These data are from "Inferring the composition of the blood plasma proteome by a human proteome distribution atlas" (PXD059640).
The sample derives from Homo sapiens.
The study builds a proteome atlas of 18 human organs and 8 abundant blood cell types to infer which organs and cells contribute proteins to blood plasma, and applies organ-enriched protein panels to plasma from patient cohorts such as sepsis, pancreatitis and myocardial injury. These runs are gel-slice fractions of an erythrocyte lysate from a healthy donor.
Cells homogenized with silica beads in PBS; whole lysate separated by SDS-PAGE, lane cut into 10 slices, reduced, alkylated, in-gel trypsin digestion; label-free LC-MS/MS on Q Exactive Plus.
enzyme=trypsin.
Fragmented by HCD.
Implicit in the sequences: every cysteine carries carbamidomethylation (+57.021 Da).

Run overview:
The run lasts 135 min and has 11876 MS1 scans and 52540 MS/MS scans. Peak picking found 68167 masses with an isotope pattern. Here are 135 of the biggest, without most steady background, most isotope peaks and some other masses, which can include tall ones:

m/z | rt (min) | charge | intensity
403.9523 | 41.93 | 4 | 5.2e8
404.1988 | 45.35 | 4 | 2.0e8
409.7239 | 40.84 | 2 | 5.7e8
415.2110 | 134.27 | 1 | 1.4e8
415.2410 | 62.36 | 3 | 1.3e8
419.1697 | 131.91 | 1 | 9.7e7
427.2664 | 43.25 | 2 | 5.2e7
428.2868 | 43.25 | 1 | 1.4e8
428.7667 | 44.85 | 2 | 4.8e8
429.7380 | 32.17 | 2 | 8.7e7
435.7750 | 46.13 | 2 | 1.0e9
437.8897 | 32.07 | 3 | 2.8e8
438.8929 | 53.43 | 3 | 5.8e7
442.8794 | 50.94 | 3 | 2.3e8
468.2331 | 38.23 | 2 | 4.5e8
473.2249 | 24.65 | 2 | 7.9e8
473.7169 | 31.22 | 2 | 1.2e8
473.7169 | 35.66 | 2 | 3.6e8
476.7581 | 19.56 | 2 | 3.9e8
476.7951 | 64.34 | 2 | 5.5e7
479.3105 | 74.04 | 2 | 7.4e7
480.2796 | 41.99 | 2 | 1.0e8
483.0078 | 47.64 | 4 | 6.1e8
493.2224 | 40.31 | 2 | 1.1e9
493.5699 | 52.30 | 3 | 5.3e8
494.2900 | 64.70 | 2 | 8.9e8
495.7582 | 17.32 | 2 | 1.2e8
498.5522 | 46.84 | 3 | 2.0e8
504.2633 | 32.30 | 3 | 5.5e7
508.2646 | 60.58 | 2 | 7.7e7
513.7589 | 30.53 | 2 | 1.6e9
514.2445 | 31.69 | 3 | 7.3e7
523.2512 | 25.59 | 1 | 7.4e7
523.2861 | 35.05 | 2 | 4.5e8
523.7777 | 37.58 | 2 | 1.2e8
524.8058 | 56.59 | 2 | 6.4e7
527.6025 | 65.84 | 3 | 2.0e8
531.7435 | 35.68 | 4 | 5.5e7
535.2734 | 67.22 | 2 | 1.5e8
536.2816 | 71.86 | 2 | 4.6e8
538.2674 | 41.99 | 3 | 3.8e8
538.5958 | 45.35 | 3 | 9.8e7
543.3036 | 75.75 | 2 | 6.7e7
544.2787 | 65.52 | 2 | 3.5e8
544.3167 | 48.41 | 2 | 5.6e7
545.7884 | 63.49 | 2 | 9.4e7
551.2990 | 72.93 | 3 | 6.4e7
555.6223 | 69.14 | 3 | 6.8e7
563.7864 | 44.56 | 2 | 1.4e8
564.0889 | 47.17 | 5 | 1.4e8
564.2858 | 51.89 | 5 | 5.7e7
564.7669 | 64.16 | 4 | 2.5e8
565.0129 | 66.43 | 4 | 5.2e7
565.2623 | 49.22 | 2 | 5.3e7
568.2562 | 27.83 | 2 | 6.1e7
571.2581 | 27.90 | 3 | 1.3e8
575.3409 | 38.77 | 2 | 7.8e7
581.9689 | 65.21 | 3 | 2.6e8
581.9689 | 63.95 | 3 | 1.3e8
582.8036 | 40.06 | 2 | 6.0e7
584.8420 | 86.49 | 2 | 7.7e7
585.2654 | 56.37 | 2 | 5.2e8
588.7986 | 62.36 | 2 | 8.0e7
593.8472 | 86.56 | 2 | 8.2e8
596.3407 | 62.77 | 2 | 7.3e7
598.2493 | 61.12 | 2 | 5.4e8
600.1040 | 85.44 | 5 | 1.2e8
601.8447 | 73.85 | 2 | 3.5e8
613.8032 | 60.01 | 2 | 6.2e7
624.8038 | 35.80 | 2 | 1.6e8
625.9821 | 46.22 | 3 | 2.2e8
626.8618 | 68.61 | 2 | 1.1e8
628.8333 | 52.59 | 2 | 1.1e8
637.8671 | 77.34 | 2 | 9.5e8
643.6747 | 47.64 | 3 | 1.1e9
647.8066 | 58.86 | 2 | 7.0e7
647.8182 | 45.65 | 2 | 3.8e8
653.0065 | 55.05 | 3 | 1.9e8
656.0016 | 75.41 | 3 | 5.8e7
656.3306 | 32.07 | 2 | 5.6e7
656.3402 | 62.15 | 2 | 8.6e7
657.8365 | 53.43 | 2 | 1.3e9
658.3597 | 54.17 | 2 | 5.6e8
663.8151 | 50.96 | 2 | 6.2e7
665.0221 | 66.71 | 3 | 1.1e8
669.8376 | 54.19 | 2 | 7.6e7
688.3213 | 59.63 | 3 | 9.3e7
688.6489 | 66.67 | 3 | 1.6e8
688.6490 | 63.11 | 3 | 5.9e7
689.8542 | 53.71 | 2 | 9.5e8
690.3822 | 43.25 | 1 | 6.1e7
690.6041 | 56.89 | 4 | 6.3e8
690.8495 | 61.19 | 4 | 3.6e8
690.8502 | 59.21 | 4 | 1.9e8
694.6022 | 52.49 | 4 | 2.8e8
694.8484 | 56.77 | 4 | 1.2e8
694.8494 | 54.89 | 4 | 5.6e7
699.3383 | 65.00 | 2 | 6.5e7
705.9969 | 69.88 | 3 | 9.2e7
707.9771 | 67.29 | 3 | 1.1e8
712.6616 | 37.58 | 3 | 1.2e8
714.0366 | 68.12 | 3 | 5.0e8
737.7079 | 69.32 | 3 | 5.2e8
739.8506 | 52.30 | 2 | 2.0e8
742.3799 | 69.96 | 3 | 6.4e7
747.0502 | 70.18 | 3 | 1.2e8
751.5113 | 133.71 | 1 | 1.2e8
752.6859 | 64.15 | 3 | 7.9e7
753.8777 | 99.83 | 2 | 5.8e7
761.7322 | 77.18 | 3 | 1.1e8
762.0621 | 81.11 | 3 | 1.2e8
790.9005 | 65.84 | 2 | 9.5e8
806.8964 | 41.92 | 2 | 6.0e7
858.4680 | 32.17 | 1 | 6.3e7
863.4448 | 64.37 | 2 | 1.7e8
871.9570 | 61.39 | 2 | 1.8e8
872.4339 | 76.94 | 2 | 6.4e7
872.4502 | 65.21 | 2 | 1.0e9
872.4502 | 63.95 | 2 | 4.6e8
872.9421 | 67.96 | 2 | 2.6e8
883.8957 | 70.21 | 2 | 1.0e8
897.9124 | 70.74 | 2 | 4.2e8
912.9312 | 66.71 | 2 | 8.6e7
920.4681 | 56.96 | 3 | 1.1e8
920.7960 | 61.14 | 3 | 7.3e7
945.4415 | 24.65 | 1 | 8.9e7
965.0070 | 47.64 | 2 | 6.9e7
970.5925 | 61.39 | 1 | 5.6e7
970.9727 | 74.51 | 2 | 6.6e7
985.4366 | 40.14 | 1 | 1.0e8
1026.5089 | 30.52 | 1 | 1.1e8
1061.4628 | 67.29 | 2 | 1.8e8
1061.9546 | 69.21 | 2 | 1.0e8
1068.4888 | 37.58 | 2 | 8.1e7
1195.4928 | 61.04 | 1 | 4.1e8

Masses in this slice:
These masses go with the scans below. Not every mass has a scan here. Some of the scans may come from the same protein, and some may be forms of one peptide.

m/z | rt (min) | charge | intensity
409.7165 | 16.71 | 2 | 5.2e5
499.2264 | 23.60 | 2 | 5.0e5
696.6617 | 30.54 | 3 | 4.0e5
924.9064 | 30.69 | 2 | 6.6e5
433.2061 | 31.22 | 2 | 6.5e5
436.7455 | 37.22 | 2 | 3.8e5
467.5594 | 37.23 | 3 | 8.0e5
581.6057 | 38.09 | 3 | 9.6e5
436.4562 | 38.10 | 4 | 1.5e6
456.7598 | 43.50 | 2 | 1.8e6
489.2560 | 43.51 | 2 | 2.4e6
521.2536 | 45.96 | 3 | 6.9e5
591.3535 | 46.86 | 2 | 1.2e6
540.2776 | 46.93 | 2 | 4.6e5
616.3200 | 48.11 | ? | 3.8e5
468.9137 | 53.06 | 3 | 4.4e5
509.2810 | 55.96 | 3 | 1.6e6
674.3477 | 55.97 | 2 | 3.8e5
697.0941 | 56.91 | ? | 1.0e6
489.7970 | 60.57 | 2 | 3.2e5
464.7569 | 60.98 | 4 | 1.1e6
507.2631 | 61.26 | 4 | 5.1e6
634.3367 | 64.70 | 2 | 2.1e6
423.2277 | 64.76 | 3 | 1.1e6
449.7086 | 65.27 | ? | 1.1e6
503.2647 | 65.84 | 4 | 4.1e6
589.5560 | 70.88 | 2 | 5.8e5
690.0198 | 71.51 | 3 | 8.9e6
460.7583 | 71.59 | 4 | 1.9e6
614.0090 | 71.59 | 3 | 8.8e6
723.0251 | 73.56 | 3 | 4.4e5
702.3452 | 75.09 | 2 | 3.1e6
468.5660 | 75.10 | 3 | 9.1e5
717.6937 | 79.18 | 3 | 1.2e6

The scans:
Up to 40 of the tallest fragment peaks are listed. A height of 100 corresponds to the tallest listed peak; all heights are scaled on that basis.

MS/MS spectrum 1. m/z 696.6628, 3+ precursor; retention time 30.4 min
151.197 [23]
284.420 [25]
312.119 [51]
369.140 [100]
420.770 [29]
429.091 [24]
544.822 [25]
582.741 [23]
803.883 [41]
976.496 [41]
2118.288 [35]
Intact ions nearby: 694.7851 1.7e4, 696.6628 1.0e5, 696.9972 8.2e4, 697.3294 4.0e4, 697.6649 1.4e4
Sequences that fit:
* [-17.0265]-QEAGISEGQGTAGEEEEKKK - 60%
Protein: Density-regulated protein (DENR, O43583), if the peptide is right
Peak labels: 312.119 is b3+ | 369.140 is b4+ | 803.883 is y15++ | 976.496 is y8+

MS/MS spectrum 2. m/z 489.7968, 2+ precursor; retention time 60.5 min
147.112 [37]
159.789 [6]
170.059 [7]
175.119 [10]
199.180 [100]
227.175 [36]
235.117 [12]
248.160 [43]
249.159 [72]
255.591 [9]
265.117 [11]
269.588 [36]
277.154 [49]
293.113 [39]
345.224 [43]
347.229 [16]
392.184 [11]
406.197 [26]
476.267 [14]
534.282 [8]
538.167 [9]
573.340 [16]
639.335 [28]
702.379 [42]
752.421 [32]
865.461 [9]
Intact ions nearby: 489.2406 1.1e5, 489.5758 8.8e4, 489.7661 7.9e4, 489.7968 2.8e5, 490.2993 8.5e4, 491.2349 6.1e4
Sequences that fit: not identified

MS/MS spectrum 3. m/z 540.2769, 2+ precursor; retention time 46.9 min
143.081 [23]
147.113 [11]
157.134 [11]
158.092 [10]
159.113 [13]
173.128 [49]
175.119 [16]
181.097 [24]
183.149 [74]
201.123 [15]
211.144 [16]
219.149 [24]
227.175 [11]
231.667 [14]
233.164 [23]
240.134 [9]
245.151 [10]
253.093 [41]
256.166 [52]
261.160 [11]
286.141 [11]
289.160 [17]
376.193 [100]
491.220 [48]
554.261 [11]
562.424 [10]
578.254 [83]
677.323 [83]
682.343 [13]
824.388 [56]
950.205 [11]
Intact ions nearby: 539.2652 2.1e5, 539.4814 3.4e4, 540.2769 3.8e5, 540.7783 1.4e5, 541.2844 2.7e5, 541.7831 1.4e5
Sequences that fit:
* AALFVSN[+0.9840]NSR - 95%
Protein: Chronophin (PDXP, Q96GD0)
Peak labels: 143.081 is b2+ | 158.092 is y1-NH3+ | 175.119 is y1+ | 233.164 is internal LF-CO | 256.166 is b3+ | 261.160 is internal LF | 376.193 is y3+ | 491.220 is y4+ | 578.254 is y5+ | 677.323 is y6+ | 824.388 is y7+

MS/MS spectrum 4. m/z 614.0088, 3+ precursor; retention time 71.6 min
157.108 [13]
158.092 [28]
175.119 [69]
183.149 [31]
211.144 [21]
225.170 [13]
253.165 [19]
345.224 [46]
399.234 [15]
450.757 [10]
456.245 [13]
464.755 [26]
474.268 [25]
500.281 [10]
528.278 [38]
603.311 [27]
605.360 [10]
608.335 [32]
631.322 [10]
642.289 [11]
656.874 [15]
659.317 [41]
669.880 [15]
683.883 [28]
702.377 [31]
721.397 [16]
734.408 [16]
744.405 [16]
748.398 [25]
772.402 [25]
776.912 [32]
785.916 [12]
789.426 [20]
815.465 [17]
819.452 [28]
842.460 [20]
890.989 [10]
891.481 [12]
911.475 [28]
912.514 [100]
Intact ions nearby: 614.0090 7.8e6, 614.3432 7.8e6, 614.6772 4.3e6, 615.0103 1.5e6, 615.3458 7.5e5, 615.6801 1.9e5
Sequences that fit:
* RLEEMLRPLVEEGLR - 99%
Protein: Delta-aminolevulinic acid dehydratase (ALAD, P13716)
Peak labels: 157.108 is y1-H2O+ | 158.092 is y1-NH3+ | 175.119 is y1+ | 183.149 is internal PL-CO | 211.144 is internal PL | 253.165 is b2-NH3+ | 345.224 is y3+ | 399.234 is b3+ | 456.245 is b7-NH3++ | 464.755 is b7++ | 474.268 is y4+ | 500.281 is a4+ | 528.278 is b4+ | 603.311 is y5+ | 608.335 is precursor-NH3+++ | 631.322 is a5+ | 642.289 is b5-NH3+ | 656.874 is y11++ | 659.317 is b5+ | 683.883 is b11++ | 702.377 is y6+ | 721.397 is y12++ | 744.405 is a6+ | 748.398 is b12++ | 772.402 is b6+ | 776.912 is b13++ | 785.916 is y13++ | 815.465 is y7+ | 842.460 is y14++ | 911.475 is b7-NH3+ | 912.514 is y8+

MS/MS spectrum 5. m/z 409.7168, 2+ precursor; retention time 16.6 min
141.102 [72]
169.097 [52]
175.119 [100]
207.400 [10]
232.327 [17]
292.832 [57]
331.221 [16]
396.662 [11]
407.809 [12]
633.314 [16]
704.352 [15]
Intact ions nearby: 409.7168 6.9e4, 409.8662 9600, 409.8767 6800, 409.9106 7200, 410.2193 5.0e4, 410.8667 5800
Sequences that fit:
* PAFGDRR - 95%
Protein: Delta-aminolevulinic acid dehydratase (ALAD, P13716)
Peak labels: 141.102 is a2+ | 169.097 is b2+ | 175.119 is y1+ | 331.221 is y2+ | 633.314 is y5-NH3+ | 704.352 is y6-NH3+

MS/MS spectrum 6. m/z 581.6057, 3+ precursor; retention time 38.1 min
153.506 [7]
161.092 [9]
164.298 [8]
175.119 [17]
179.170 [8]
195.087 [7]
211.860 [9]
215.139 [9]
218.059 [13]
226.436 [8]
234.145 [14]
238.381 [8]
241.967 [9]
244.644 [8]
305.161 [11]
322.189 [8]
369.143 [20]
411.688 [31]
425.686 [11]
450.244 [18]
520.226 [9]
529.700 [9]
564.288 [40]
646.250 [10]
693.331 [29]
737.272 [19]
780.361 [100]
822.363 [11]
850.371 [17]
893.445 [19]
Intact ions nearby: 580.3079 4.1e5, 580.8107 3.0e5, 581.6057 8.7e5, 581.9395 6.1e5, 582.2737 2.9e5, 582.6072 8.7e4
Sequences that fit:
* TSHGHCGLLSENGAFR - 99%
Protein: Delta-aminolevulinic acid dehydratase (ALAD, P13716)
Peak labels: 161.092 is a2+ | 175.119 is y1+ | 195.087 is internal HG | 218.059 is internal CG | 305.161 is y2-NH3+ | 322.189 is y2+ | 369.143 is b7++ | 425.686 is b8++ | 450.244 is y4+ | 520.226 is b5+ | 564.288 is y5+ | 693.331 is y6+ | 737.272 is b7+ | 780.361 is y7+ | 822.363 is a8+ | 850.371 is b8+ | 893.445 is y8+

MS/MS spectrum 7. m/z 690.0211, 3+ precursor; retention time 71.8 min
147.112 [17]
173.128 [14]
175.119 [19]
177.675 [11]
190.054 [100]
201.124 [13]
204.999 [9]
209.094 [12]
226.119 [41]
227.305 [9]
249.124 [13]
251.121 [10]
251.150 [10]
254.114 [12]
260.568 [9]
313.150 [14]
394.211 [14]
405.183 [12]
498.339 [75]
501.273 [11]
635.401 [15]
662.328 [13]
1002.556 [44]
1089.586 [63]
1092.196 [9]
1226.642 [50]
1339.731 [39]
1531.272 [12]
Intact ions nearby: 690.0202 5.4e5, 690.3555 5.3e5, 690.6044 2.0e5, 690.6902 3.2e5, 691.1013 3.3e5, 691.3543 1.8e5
Sequences that fit:
* [+42.0106]-M[+15.9949]QPQSVLHSGYFHPLLR - 99%
Protein: Delta-aminolevulinic acid dehydratase (ALAD, P13716)
Peak labels: 175.119 is y1+ | 190.054 is b1+ | 226.119 is internal QP | 251.150 is internal LH | 254.114 is b2-CH4SO+ | 313.150 is internal PQS | 498.339 is y4+ | 635.401 is y5+ | 1002.556 is y8+ | 1089.586 is y9+ | 1226.642 is y10+ | 1339.731 is y11+

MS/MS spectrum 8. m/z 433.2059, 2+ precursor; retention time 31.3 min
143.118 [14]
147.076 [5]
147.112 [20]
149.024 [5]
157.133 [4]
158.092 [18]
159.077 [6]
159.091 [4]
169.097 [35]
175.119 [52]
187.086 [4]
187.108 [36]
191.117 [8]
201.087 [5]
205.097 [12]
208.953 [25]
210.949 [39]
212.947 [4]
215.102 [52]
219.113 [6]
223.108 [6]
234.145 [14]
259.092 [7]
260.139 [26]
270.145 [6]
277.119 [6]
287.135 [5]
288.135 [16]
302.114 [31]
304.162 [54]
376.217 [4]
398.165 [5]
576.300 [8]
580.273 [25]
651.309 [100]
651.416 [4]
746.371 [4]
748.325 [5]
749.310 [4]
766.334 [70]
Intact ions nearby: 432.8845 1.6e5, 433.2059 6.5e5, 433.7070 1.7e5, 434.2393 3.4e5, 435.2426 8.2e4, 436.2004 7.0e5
Sequences that fit:
* VDAFEER - 99%
Protein: Thiopurine S-methyltransferase (TPMT, P51580)
Peak labels: 158.092 is y1-NH3+ | 175.119 is y1+ | 187.108 is a2+ | 191.117 is internal AF-CO | 215.102 is b2+ | 219.113 is internal AF | 259.092 is internal EE | 277.119 is internal FE | 287.135 is y2-NH3+ | 304.162 is y2+ | 580.273 is y4+ | 651.309 is y5+ | 748.325 is y6-H2O+ | 749.310 is y6-NH3+ | 766.334 is y6+

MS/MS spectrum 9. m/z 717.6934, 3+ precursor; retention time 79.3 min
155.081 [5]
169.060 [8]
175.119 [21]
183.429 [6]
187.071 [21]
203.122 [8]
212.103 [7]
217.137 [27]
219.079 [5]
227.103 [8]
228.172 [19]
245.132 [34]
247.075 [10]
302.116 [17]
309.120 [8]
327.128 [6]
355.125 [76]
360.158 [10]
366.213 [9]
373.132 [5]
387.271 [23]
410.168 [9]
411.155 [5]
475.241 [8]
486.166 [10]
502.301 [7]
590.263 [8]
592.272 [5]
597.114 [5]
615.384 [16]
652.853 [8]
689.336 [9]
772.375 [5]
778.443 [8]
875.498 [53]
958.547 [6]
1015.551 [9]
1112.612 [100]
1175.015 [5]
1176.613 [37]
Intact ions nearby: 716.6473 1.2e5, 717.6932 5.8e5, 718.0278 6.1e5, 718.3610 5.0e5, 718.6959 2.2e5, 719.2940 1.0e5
Sequences that fit:
* EGADMLMVKPGM[+15.9949]PYLDIVR - 98%
Protein: Delta-aminolevulinic acid dehydratase (ALAD, P13716)
Peak labels: 155.081 is internal PG | 169.060 is b2-H2O+ | 175.119 is y1+ | 187.071 is b2+ | 217.137 is internal ML-CO | 219.079 is internal DM-CO | 228.172 is internal VK | 245.132 is internal ML | 247.075 is internal DM | 302.116 is internal PGM[+15.9949] | 355.125 is b4-H2O+ | 360.158 is internal DML | 373.132 is b4+ | 387.271 is y3+ | 475.241 is internal MLMV | 486.166 is b5-H2O+ | 502.301 is y4+ | 615.384 is y5+ | 652.853 is y11++ | 778.443 is y6+ | 875.498 is y7+ | 1015.551 is y9-CH4SO+ | 1112.612 is y10-CH4SO+ | 1176.613 is y10+

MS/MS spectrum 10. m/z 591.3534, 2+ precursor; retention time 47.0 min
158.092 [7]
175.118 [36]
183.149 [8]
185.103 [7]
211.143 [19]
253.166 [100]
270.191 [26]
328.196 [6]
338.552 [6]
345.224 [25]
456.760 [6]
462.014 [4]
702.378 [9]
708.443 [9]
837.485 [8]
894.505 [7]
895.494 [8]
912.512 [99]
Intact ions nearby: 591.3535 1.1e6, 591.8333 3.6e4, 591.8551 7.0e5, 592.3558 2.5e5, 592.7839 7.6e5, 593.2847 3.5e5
Relative to scan 4, the neutral mass is about 658.31 Da lighter. Shared peaks include scan 4's y1+, y3+, y6+ and y8+. Shifted by that mass, divided by the ion's charge: that scan's y13++ to 456.760 (y8++ here).
Sequences that fit:
* LRPLVEEGLR - 99%
Protein: Delta-aminolevulinic acid dehydratase (ALAD, P13716)
Peak labels: 158.092 is y1-NH3+ | 175.118 is y1+ | 183.149 is internal PL-CO | 211.143 is internal PL | 253.166 is b2-NH3+ | 270.191 is b2+ | 328.196 is y3-NH3+ | 345.224 is y3+ | 456.760 is y8++ | 702.378 is y6+ | 708.443 is b6+ | 837.485 is b7+ | 894.505 is b8+ | 895.494 is y8-NH3+ | 912.512 is y8+

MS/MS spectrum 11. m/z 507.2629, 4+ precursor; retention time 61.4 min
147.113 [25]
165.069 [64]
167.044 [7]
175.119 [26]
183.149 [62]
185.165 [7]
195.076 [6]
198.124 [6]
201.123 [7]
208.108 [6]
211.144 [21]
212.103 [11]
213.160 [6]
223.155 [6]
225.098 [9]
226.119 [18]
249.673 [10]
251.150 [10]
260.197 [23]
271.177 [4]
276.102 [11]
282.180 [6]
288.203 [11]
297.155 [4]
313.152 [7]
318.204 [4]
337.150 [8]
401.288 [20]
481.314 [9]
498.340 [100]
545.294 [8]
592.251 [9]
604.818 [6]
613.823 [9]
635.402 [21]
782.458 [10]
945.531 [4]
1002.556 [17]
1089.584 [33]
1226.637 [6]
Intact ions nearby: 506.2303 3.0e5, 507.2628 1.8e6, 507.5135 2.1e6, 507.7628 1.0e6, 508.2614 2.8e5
Compared with scan 7, this peptide measures about 42.02 Da lighter. Shared peaks include that scan's y1+, y4+, y5+, y8+, y9+ and y10+.
Sequences that fit:
* M[+15.9949]QPQSVLHSGYFHPLLR - 99%
Protein: Delta-aminolevulinic acid dehydratase (ALAD, P13716)
Peak labels: 175.119 is y1+ | 183.149 is internal PL-CO | 185.165 is internal VL-CO | 198.124 is internal QP-CO | 211.144 is internal PL | 212.103 is b2-CH4SO+ | 213.160 is internal VL | 223.155 is internal LH-CO | 225.098 is internal HS | 226.119 is internal QP | 249.673 is y4++ | 251.150 is internal LH | 271.177 is y2-NH3+ | 276.102 is b2+ | 288.203 is y2+ | 313.152 is internal PQS | 318.204 is y5++ | 401.288 is y3+ | 481.314 is y4-NH3+ | 498.340 is y4+ | 545.294 is y9++ | 604.818 is y10-H2O++ | 613.823 is y10++ | 635.402 is y5+ | 782.458 is y6+ | 945.531 is y7+ | 1002.556 is y8+ | 1089.584 is y9+ | 1226.637 is y10+

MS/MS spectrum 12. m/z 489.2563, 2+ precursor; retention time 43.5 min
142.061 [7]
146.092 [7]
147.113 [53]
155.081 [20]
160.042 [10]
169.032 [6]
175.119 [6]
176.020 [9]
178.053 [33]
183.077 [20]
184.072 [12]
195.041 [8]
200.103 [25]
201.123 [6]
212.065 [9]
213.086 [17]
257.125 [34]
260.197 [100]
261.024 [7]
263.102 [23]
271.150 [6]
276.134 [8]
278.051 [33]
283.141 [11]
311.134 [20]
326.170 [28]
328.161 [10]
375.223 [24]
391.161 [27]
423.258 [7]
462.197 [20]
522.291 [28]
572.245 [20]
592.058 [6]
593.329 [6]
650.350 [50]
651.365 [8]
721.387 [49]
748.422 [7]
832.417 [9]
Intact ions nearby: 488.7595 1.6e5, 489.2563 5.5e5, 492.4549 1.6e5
Sequences that fit:
* GAQAGAFDLK - 99%
Protein: Delta-aminolevulinic acid dehydratase (ALAD, P13716)
Peak labels: 147.113 is y1+ | 200.103 is internal AQ | 257.125 is b3+ | 260.197 is y2+ | 263.102 is internal FD | 276.134 is internal GAF | 311.134 is b4-NH3+ | 328.161 is b4+ | 375.223 is y3+ | 391.161 is internal GAFD | 522.291 is y4+ | 593.329 is y5+ | 650.350 is y6+ | 721.387 is y7+ | 832.417 is y8-NH3+

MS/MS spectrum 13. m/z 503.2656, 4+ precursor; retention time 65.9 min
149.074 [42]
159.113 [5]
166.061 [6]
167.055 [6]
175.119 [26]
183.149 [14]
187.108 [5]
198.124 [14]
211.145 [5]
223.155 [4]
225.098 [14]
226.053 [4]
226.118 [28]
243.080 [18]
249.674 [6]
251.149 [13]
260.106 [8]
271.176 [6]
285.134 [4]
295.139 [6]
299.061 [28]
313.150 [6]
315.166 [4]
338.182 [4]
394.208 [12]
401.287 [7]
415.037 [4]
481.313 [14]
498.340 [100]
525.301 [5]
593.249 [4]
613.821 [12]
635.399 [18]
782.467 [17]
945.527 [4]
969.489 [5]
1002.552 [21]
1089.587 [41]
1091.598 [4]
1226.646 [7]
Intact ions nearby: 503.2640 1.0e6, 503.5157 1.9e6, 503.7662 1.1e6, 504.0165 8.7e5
Against scan 11, the neutral mass is about 15.99 Da lighter. The peaks in common include that scan's y4++, y5+, y6+, y7+, y8+, y9+, y10+ and y10++. Moved by the same mass: that scan's b2+ to 260.106.
Sequences that fit:
* MQPQSVLHSGYFHPLLR - 99%
Protein: Delta-aminolevulinic acid dehydratase (ALAD, P13716)
Peak labels: 159.113 is internal SV-CO | 175.119 is y1+ | 183.149 is internal PL-CO | 187.108 is internal SV | 198.124 is internal QP-CO | 211.145 is internal PL | 223.155 is internal LH-CO | 225.098 is internal HS | 226.118 is internal QP | 243.080 is b2-NH3+ | 249.674 is y4++ | 251.149 is internal LH | 260.106 is b2+ | 271.176 is y2-NH3+ | 285.134 is internal FH | 295.139 is internal PQS-H2O | 313.150 is internal PQS | 315.166 is internal QSV | 338.182 is internal LHS | 401.287 is y3+ | 481.313 is y4-NH3+ | 498.340 is y4+ | 525.301 is internal PQSVL | 613.821 is y10++ | 635.399 is y5+ | 782.467 is y6+ | 945.527 is y7+ | 1002.552 is y8+ | 1089.587 is y9+ | 1226.646 is y10+

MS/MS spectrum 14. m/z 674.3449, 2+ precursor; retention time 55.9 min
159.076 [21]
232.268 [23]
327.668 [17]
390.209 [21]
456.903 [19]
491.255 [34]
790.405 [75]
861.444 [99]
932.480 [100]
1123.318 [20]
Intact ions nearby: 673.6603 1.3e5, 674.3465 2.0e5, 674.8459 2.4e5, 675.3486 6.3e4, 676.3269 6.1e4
Sequences that fit:
* GTGSLAAAVETASGR - 90%
Protein: Chronophin (PDXP, Q96GD0)
Peak labels: 159.076 is b2+ | 390.209 is y4+ | 491.255 is y5+ | 790.405 is y8+ | 861.444 is y9+ | 932.480 is y10+

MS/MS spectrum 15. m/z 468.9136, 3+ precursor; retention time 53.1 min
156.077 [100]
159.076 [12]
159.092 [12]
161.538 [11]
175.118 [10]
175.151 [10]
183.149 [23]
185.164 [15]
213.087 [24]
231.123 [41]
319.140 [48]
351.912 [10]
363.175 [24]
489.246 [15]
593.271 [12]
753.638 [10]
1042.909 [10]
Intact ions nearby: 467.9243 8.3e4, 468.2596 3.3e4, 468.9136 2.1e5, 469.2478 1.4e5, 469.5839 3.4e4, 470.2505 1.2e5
Sequences that fit:
* DKHPDLPLAVYH - 90%
Protein: Delta-aminolevulinic acid dehydratase (ALAD, P13716)
Peak labels: 156.077 is y1+ | 213.087 is internal PD | 319.140 is y2+ | 363.175 is b3-H2O+ | 489.246 is y4+ | 593.271 is b5+

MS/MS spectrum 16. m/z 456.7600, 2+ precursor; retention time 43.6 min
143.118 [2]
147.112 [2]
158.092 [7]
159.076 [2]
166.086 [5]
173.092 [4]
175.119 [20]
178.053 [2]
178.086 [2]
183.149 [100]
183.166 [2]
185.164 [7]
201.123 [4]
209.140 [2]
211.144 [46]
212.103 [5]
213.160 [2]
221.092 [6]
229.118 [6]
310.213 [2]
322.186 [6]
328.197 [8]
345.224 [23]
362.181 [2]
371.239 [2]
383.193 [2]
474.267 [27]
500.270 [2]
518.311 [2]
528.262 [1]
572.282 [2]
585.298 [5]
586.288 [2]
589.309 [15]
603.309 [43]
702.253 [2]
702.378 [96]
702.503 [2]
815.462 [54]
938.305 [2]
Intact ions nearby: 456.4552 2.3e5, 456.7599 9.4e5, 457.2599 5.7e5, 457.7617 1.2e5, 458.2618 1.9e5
Compared with scan 10, this peptide measures about 269.19 Da lighter. Shared peaks include scan 10's y1+, y3+ and y6+.
Sequences that fit:
* PLVEEGLR - 99%
Protein: Delta-aminolevulinic acid dehydratase (ALAD, P13716)
Peak labels: 158.092 is y1-NH3+ | 175.119 is y1+ | 183.149 is a2+ | 185.164 is internal LV-CO | 201.123 is internal VE-CO | 211.144 is b2+ | 213.160 is internal LV | 229.118 is internal VE | 310.213 is b3+ | 328.197 is y3-NH3+ | 345.224 is y3+ | 474.267 is y4+ | 585.298 is y5-H2O+ | 586.288 is y5-NH3+ | 603.309 is y5+ | 702.378 is y6+ | 815.462 is y7+

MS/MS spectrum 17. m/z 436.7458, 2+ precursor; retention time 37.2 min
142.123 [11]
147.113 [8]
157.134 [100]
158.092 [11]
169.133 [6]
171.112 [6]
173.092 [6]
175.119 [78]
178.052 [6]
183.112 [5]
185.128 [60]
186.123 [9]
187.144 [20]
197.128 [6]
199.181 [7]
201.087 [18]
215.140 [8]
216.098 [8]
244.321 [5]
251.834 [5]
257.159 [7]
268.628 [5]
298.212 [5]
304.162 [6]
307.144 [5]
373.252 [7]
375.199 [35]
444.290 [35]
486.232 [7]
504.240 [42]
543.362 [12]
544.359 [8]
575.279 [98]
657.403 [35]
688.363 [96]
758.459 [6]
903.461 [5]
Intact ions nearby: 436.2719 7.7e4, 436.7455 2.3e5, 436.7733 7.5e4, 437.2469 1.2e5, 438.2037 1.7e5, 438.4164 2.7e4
Sequences that fit:
* ALLAEAER - 99%
Protein: Alpha-soluble NSF attachment protein (NAPA, P54920)
Peak labels: 157.134 is a2+ | 158.092 is y1-NH3+ | 173.092 is internal AE-CO | 175.119 is y1+ | 185.128 is b2+ | 201.087 is internal AE | 298.212 is b3+ | 304.162 is y2+ | 375.199 is y3+ | 486.232 is y4-H2O+ | 504.240 is y4+ | 575.279 is y5+ | 688.363 is y6+

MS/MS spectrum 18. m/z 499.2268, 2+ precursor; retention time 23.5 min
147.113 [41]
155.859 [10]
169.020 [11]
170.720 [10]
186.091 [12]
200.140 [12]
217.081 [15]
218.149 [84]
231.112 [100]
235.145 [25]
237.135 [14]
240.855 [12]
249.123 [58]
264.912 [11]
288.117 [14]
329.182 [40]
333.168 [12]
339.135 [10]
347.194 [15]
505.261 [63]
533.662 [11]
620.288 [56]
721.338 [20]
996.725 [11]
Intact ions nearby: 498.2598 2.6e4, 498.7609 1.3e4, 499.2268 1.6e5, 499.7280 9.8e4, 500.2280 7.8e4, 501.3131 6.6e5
Sequences that fit:
* EFTDSAEAK - 99%
Protein: N-acetylneuraminate lyase (NPL, Q9BXD5)
Peak labels: 147.113 is y1+ | 200.140 is y2-H2O+ | 217.081 is internal TD | 218.149 is y2+ | 249.123 is a2+ | 288.117 is internal SAE | 329.182 is y3-H2O+ | 347.194 is y3+ | 505.261 is y5+ | 620.288 is y6+ | 721.338 is y7+

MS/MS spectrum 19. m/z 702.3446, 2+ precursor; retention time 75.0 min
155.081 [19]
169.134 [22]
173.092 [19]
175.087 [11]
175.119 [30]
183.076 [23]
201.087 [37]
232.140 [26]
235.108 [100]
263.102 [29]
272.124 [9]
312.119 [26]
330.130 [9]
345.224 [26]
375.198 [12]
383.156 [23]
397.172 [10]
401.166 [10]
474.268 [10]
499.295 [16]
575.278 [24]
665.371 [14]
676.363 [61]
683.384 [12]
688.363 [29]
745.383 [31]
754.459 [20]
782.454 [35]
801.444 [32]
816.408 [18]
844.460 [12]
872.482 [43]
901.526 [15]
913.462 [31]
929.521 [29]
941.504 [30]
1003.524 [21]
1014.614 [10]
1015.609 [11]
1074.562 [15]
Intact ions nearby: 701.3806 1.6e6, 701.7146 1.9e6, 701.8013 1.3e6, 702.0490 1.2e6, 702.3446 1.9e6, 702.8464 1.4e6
Compared with scan 17, the neutral mass is about 531.20 Da heavier. Shared peaks include scan 17's y1+, y3+, y5+ and y6+.
Sequences that fit:
* EAEAMALLAEAER - 99%
Protein: Alpha-soluble NSF attachment protein (NAPA, P54920)
Peak labels: 173.092 is a2+ | 175.119 is y1+ | 183.076 is b2-H2O+ | 201.087 is b2+ | 272.124 is internal AEA | 312.119 is b3-H2O+ | 330.130 is b3+ | 375.198 is y3+ | 383.156 is b4-H2O+ | 401.166 is b4+ | 575.278 is y5+ | 688.363 is y6+ | 801.444 is y7+ | 872.482 is y8+ | 1003.524 is y9+ | 1074.562 is y10+
Likely co-fragmented peptide: RTVAAPSVFIFPPSDEQLK (3+, m/z 701.38): 499.295 is b5+ | 683.384 is b7+ | 782.454 is b8+ | 816.408 is y7+ | 913.462 is y8+ | 929.521 is b9+

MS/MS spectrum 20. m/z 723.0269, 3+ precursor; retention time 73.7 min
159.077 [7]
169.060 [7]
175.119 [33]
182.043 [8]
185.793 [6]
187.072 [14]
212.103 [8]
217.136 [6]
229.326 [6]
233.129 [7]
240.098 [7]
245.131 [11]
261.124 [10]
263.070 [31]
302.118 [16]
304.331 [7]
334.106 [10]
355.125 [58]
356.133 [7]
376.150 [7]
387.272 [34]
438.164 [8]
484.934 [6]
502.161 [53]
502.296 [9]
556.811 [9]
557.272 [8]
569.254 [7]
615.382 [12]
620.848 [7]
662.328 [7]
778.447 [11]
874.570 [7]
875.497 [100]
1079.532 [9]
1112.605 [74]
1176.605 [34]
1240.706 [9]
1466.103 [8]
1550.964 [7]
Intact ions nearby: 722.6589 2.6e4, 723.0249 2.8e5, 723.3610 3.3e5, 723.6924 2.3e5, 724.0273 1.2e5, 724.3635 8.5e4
Compared with scan 9, this peptide measures about 16.00 Da heavier. Shared peaks include scan 9's b2+, y1+, y3+, y4+, y5+, y6+, y7+ and y10+.
Sequences that fit:
* EGADM[+15.9949]LMVKPGM[+15.9949]PYLDIVR - 80%
* EGADMLM[+15.9949]VKPGM[+15.9949]PYLDIVR - 10%
Protein: Delta-aminolevulinic acid dehydratase (ALAD, P13716)
Peak labels (top candidate): 159.077 is a2+ | 169.060 is b2-H2O+ | 175.119 is y1+ | 187.072 is b2+ | 217.136 is internal LM-CO | 240.098 is b3-H2O+ | 245.131 is internal LM | 261.124 is internal M[+15.9949]L | 263.070 is internal DM[+15.9949] | 302.118 is internal PGM[+15.9949] | 334.106 is internal ADM[+15.9949] | 355.125 is b4-H2O+ | 387.272 is y3+ | 502.161 is b5-H2O+ | 502.296 is y4+ | 569.254 is b6-CH4SO+ | 615.382 is y5+ | 778.447 is y6+ | 875.497 is y7+ | 1112.605 is y10-CH4SO+ | 1176.605 is y10+ | 1240.706 is y11-CH4SO+

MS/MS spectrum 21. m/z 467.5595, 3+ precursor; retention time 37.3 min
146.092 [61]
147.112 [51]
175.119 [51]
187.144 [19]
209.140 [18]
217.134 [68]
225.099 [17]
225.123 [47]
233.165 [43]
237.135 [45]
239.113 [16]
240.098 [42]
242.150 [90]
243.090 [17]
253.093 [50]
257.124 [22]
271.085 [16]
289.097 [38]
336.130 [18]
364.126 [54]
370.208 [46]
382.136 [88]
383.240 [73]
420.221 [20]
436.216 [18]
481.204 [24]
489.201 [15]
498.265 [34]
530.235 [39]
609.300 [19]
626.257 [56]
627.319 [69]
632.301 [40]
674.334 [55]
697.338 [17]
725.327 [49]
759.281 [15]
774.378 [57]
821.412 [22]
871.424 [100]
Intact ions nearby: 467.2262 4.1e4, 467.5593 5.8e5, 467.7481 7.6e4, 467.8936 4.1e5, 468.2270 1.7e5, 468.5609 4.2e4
Sequences that fit:
* LQQCPFEDHVK - 99%
Protein: Albumin (ALB, P02768)
Peak labels: 147.112 is y1+ | 225.123 is b2-NH3+ | 242.150 is b2+ | 364.126 is internal EDH-H2O | 370.208 is b3+ | 382.136 is internal EDH | 383.240 is y3+ | 436.216 is y7++ | 481.204 is internal EDHV | 498.265 is y4+ | 530.235 is b4+ | 609.300 is y5-H2O+ | 626.257 is internal PFEDH | 627.319 is y5+ | 725.327 is internal PFEDHV | 774.378 is y6+ | 871.424 is y7+

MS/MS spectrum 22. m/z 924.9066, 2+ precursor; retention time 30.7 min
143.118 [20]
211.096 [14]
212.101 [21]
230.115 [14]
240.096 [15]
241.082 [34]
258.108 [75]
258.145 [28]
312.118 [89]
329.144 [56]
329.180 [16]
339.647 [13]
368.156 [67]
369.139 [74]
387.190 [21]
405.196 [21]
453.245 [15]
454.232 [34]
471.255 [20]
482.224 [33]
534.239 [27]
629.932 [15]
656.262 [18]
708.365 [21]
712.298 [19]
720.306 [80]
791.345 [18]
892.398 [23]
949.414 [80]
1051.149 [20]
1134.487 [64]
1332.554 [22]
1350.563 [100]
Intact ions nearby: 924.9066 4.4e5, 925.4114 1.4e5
Sequences that fit:
* QEAGISEGQGTAGEEEEK - 99%
Protein: Density-regulated protein (DENR, O43583)
Peak labels: 230.115 is a2+ | 240.096 is b2-H2O+ | 241.082 is b2-NH3+ | 258.108 is b2+ | 258.145 is y2-H2O+ | 312.118 is b3-NH3+ | 329.144 is b3+ | 329.180 is internal AGIS | 368.156 is b4-H2O+ | 369.139 is b4-NH3+ | 387.190 is y3-H2O+ | 405.196 is y3+ | 482.224 is b5-NH3+ | 534.239 is y4+ | 720.306 is y6+ | 791.345 is y7+ | 892.398 is y8+ | 949.414 is y9+ | 1134.487 is y11+ | 1332.554 is y13-H2O+ | 1350.563 is y13+

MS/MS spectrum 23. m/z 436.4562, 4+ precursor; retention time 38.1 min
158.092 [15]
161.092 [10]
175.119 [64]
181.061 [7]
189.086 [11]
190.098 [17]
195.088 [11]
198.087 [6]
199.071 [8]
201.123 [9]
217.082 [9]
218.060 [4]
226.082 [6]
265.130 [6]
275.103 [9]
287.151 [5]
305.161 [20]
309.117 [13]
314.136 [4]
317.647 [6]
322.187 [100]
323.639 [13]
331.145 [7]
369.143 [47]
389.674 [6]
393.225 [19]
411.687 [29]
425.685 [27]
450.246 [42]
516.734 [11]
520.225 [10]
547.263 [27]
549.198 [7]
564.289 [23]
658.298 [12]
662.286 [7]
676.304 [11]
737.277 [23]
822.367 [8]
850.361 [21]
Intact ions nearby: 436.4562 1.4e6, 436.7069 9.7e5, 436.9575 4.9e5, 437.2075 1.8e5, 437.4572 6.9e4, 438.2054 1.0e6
The same neutral mass as scan 6, at another charge and at about the same time. Recurring here: scan 6's b7+, b7++, b8+, b8++, y1+, y2+, y4+ and y5+.
Sequences that fit:
* TSHGHCGLLSENGAFR - 99%
Protein: Delta-aminolevulinic acid dehydratase (ALAD, P13716)
Peak labels: 158.092 is y1-NH3+ | 161.092 is a2+ | 175.119 is y1+ | 189.086 is b2+ | 195.088 is internal HG | 199.071 is internal SE-H2O | 201.123 is internal LS | 217.082 is internal SE | 218.060 is internal CG | 305.161 is y2-NH3+ | 322.187 is y2+ | 331.145 is internal CGL | 369.143 is b7++ | 393.225 is y3+ | 425.685 is b8++ | 450.246 is y4+ | 516.734 is b10-H2O++ | 520.225 is b5+ | 547.263 is y5-NH3+ | 564.289 is y5+ | 676.304 is y6-NH3+ | 737.277 is b7+ | 822.367 is a8+ | 850.361 is b8+

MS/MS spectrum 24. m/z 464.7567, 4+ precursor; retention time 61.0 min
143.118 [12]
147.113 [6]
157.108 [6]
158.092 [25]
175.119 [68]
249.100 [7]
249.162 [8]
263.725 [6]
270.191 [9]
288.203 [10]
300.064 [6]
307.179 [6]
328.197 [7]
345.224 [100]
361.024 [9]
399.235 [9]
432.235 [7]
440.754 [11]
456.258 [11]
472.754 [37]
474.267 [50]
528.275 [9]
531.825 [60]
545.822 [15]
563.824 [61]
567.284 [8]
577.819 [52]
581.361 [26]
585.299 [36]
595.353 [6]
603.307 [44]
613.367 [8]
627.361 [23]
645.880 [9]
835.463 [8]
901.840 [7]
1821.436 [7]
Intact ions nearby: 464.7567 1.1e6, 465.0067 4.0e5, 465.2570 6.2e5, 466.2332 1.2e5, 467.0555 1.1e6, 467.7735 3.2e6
Against scan 4, the neutral mass is about 15.99 Da heavier. The peaks in common include that scan's b3+, b4+, y1+, y3+, y4+ and y5+. Shifted by that mass, divided by the ion's charge: scan 4's b7++ to 472.754.
Sequences that fit:
* RLEEM[+15.9949]LRPLVEEGLR - 99%
Protein: Delta-aminolevulinic acid dehydratase (ALAD, P13716)
Peak labels: 157.108 is y1-H2O+ | 158.092 is y1-NH3+ | 175.119 is y1+ | 270.191 is b2+ | 288.203 is y2+ | 328.197 is y3-NH3+ | 345.224 is y3+ | 399.235 is b3+ | 456.258 is y4-H2O+ | 472.754 is b7++ | 474.267 is y4+ | 528.275 is b4+ | 577.819 is b9++ | 585.299 is y5-H2O+ | 603.307 is y5+ | 627.361 is b10++

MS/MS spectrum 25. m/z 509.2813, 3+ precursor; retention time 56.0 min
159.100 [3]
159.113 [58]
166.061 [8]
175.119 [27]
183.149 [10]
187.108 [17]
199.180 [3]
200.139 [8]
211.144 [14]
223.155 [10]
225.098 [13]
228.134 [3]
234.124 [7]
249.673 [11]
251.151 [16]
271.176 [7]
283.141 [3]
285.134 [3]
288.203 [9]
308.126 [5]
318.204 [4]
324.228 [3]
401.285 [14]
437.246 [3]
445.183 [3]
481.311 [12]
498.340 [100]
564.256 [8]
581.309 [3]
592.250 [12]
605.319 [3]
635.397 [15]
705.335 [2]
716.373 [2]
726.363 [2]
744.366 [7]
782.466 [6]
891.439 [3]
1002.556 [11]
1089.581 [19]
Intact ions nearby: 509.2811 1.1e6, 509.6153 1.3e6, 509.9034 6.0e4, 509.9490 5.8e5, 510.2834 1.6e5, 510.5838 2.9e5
Compared with scan 13, this peptide measures about 484.21 Da lighter. Shared peaks include scan 13's y1+, y3+, y4+, y4++, y5+, y6+, y8+ and y9+.
Sequences that fit:
* SVLHSGYFHPLLR - 99%
Protein: Delta-aminolevulinic acid dehydratase (ALAD, P13716)
Peak labels: 159.113 is a2+ | 175.119 is y1+ | 183.149 is internal PL-CO | 187.108 is b2+ | 211.144 is internal PL | 223.155 is internal LH-CO | 225.098 is internal HS | 249.673 is y4++ | 251.151 is internal LH | 271.176 is y2-NH3+ | 285.134 is internal FH | 288.203 is y2+ | 308.126 is internal SGY | 318.204 is y5++ | 324.228 is internal PLL | 401.285 is y3+ | 437.246 is b4+ | 445.183 is internal HSGY | 481.311 is y4-NH3+ | 498.340 is y4+ | 581.309 is b6+ | 605.319 is y10-NH3++ | 635.397 is y5+ | 716.373 is a7+ | 726.363 is b7-H2O+ | 744.366 is b7+ | 782.466 is y6+ | 891.439 is b8+ | 1002.556 is y8+ | 1089.581 is y9+

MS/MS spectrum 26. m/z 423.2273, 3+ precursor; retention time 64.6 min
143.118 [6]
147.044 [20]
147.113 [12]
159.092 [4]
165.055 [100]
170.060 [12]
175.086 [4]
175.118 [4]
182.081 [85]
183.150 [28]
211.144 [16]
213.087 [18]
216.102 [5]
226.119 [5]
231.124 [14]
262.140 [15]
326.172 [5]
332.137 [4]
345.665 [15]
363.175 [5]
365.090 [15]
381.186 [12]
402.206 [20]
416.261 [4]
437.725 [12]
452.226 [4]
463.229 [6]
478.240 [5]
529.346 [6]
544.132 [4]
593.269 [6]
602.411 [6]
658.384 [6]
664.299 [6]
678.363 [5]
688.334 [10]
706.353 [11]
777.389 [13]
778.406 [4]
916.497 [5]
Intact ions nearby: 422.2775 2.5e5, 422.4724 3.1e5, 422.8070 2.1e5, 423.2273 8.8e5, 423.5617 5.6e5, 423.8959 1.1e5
Sequences that fit:
* DKHPDLPLAVY - 99%
Protein: Delta-aminolevulinic acid dehydratase (ALAD, P13716)
Peak labels: 182.081 is y1+ | 226.119 is b2-H2O+ | 326.172 is internal PDL | 363.175 is b3-H2O+ | 381.186 is b3+ | 402.206 is b7++ | 463.229 is internal HPDL | 478.240 is b4+ | 593.269 is b5+ | 688.334 is b6-H2O+ | 706.353 is b6+ | 916.497 is b8+

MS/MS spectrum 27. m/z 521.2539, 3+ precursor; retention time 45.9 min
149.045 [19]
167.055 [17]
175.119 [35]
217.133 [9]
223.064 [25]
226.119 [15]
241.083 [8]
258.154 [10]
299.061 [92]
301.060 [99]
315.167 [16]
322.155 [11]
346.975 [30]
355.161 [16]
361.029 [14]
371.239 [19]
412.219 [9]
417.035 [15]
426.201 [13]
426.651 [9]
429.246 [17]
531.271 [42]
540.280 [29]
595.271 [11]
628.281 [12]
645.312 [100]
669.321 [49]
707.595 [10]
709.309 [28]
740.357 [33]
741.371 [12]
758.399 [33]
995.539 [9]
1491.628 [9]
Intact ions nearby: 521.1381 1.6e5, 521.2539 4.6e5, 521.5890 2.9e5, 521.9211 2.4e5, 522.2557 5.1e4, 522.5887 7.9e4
Sequences that fit:
* KADPQEAINCLM[+15.9949]R - 99%
Protein: Alpha-soluble NSF attachment protein (NAPA, P54920)
Peak labels: 175.119 is y1+ | 258.154 is y2-CH4SO+ | 315.167 is b3+ | 322.155 is y2+ | 355.161 is y5++ | 371.239 is y3-CH4SO+ | 412.219 is b4+ | 426.201 is internal PQEA | 531.271 is y4-CH4SO+ | 540.280 is b5+ | 595.271 is y4+ | 645.312 is y5-CH4SO+ | 669.321 is b6+ | 709.309 is y5+ | 740.357 is b7+ | 758.399 is y6-CH4SO+

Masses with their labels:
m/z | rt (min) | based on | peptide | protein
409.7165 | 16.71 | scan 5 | PAFGDRR | ALAD
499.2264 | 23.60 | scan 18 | EFTDSAEAK | NPL
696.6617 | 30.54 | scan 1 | [-17.0265]-QEAGISEGQGTAGEEEEKKK (uncertain) | DENR, if the peptide is right
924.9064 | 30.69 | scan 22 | QEAGISEGQGTAGEEEEK | DENR
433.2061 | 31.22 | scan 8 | VDAFEER | TPMT
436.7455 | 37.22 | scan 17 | ALLAEAER | NAPA
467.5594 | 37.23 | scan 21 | LQQCPFEDHVK | ALB
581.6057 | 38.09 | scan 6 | TSHGHCGLLSENGAFR | ALAD
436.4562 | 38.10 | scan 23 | TSHGHCGLLSENGAFR | ALAD
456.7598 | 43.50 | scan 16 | PLVEEGLR | ALAD
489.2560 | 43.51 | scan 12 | GAQAGAFDLK | ALAD
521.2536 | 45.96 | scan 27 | KADPQEAINCLM[+15.9949]R | NAPA
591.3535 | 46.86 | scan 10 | LRPLVEEGLR | ALAD
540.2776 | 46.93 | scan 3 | AALFVSN[+0.9840]NSR | PDXP
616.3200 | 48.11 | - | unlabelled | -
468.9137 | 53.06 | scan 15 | DKHPDLPLAVYH | ALAD
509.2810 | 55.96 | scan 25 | SVLHSGYFHPLLR | ALAD
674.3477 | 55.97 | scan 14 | GTGSLAAAVETASGR | PDXP
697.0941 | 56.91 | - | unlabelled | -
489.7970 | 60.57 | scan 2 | unlabelled | -
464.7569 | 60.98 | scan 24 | RLEEM[+15.9949]LRPLVEEGLR | ALAD
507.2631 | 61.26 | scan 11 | M[+15.9949]QPQSVLHSGYFHPLLR | ALAD
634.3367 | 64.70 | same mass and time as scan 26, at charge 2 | DKHPDLPLAVY | ALAD
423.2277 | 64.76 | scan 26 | DKHPDLPLAVY | ALAD
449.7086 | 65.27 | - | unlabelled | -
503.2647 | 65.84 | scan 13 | MQPQSVLHSGYFHPLLR | ALAD
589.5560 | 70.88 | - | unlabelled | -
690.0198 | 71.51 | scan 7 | [+42.0106]-M[+15.9949]QPQSVLHSGYFHPLLR | ALAD
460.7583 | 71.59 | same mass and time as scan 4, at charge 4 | RLEEMLRPLVEEGLR | ALAD
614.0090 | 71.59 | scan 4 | RLEEMLRPLVEEGLR | ALAD
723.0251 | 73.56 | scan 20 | EGADM[+15.9949]LMVKPGM[+15.9949]PYLDIVR (site uncertain) | ALAD
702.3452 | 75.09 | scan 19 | EAEAMALLAEAER | NAPA
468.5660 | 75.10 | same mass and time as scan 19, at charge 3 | EAEAMALLAEAER | NAPA
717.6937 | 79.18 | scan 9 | EGADMLMVKPGM[+15.9949]PYLDIVR | ALAD

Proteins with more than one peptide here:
- Scans 3 and 14: 2 peptides of Chronophin (PDXP, Q96GD0). These scans cover residues 53-62 and 192-206 of its 296 residues.
- Scans 4, 5, 6, 7, 9, 10, 11, 12, 13, 15, 16, 20, 23, 24, 25 and 26: 11 peptides of Delta-aminolevulinic acid dehydratase (ALAD, P13716). These scans cover residues 1-17, 60-74, 127-142, 216-222, 244-262, 266-277 and 288-297 of its 330 residues.
- Scans 17, 19 and 27: 3 peptides of Alpha-soluble NSF attachment protein (NAPA, P54920). These scans cover residues 7-19 and 94-106 of its 295 residues.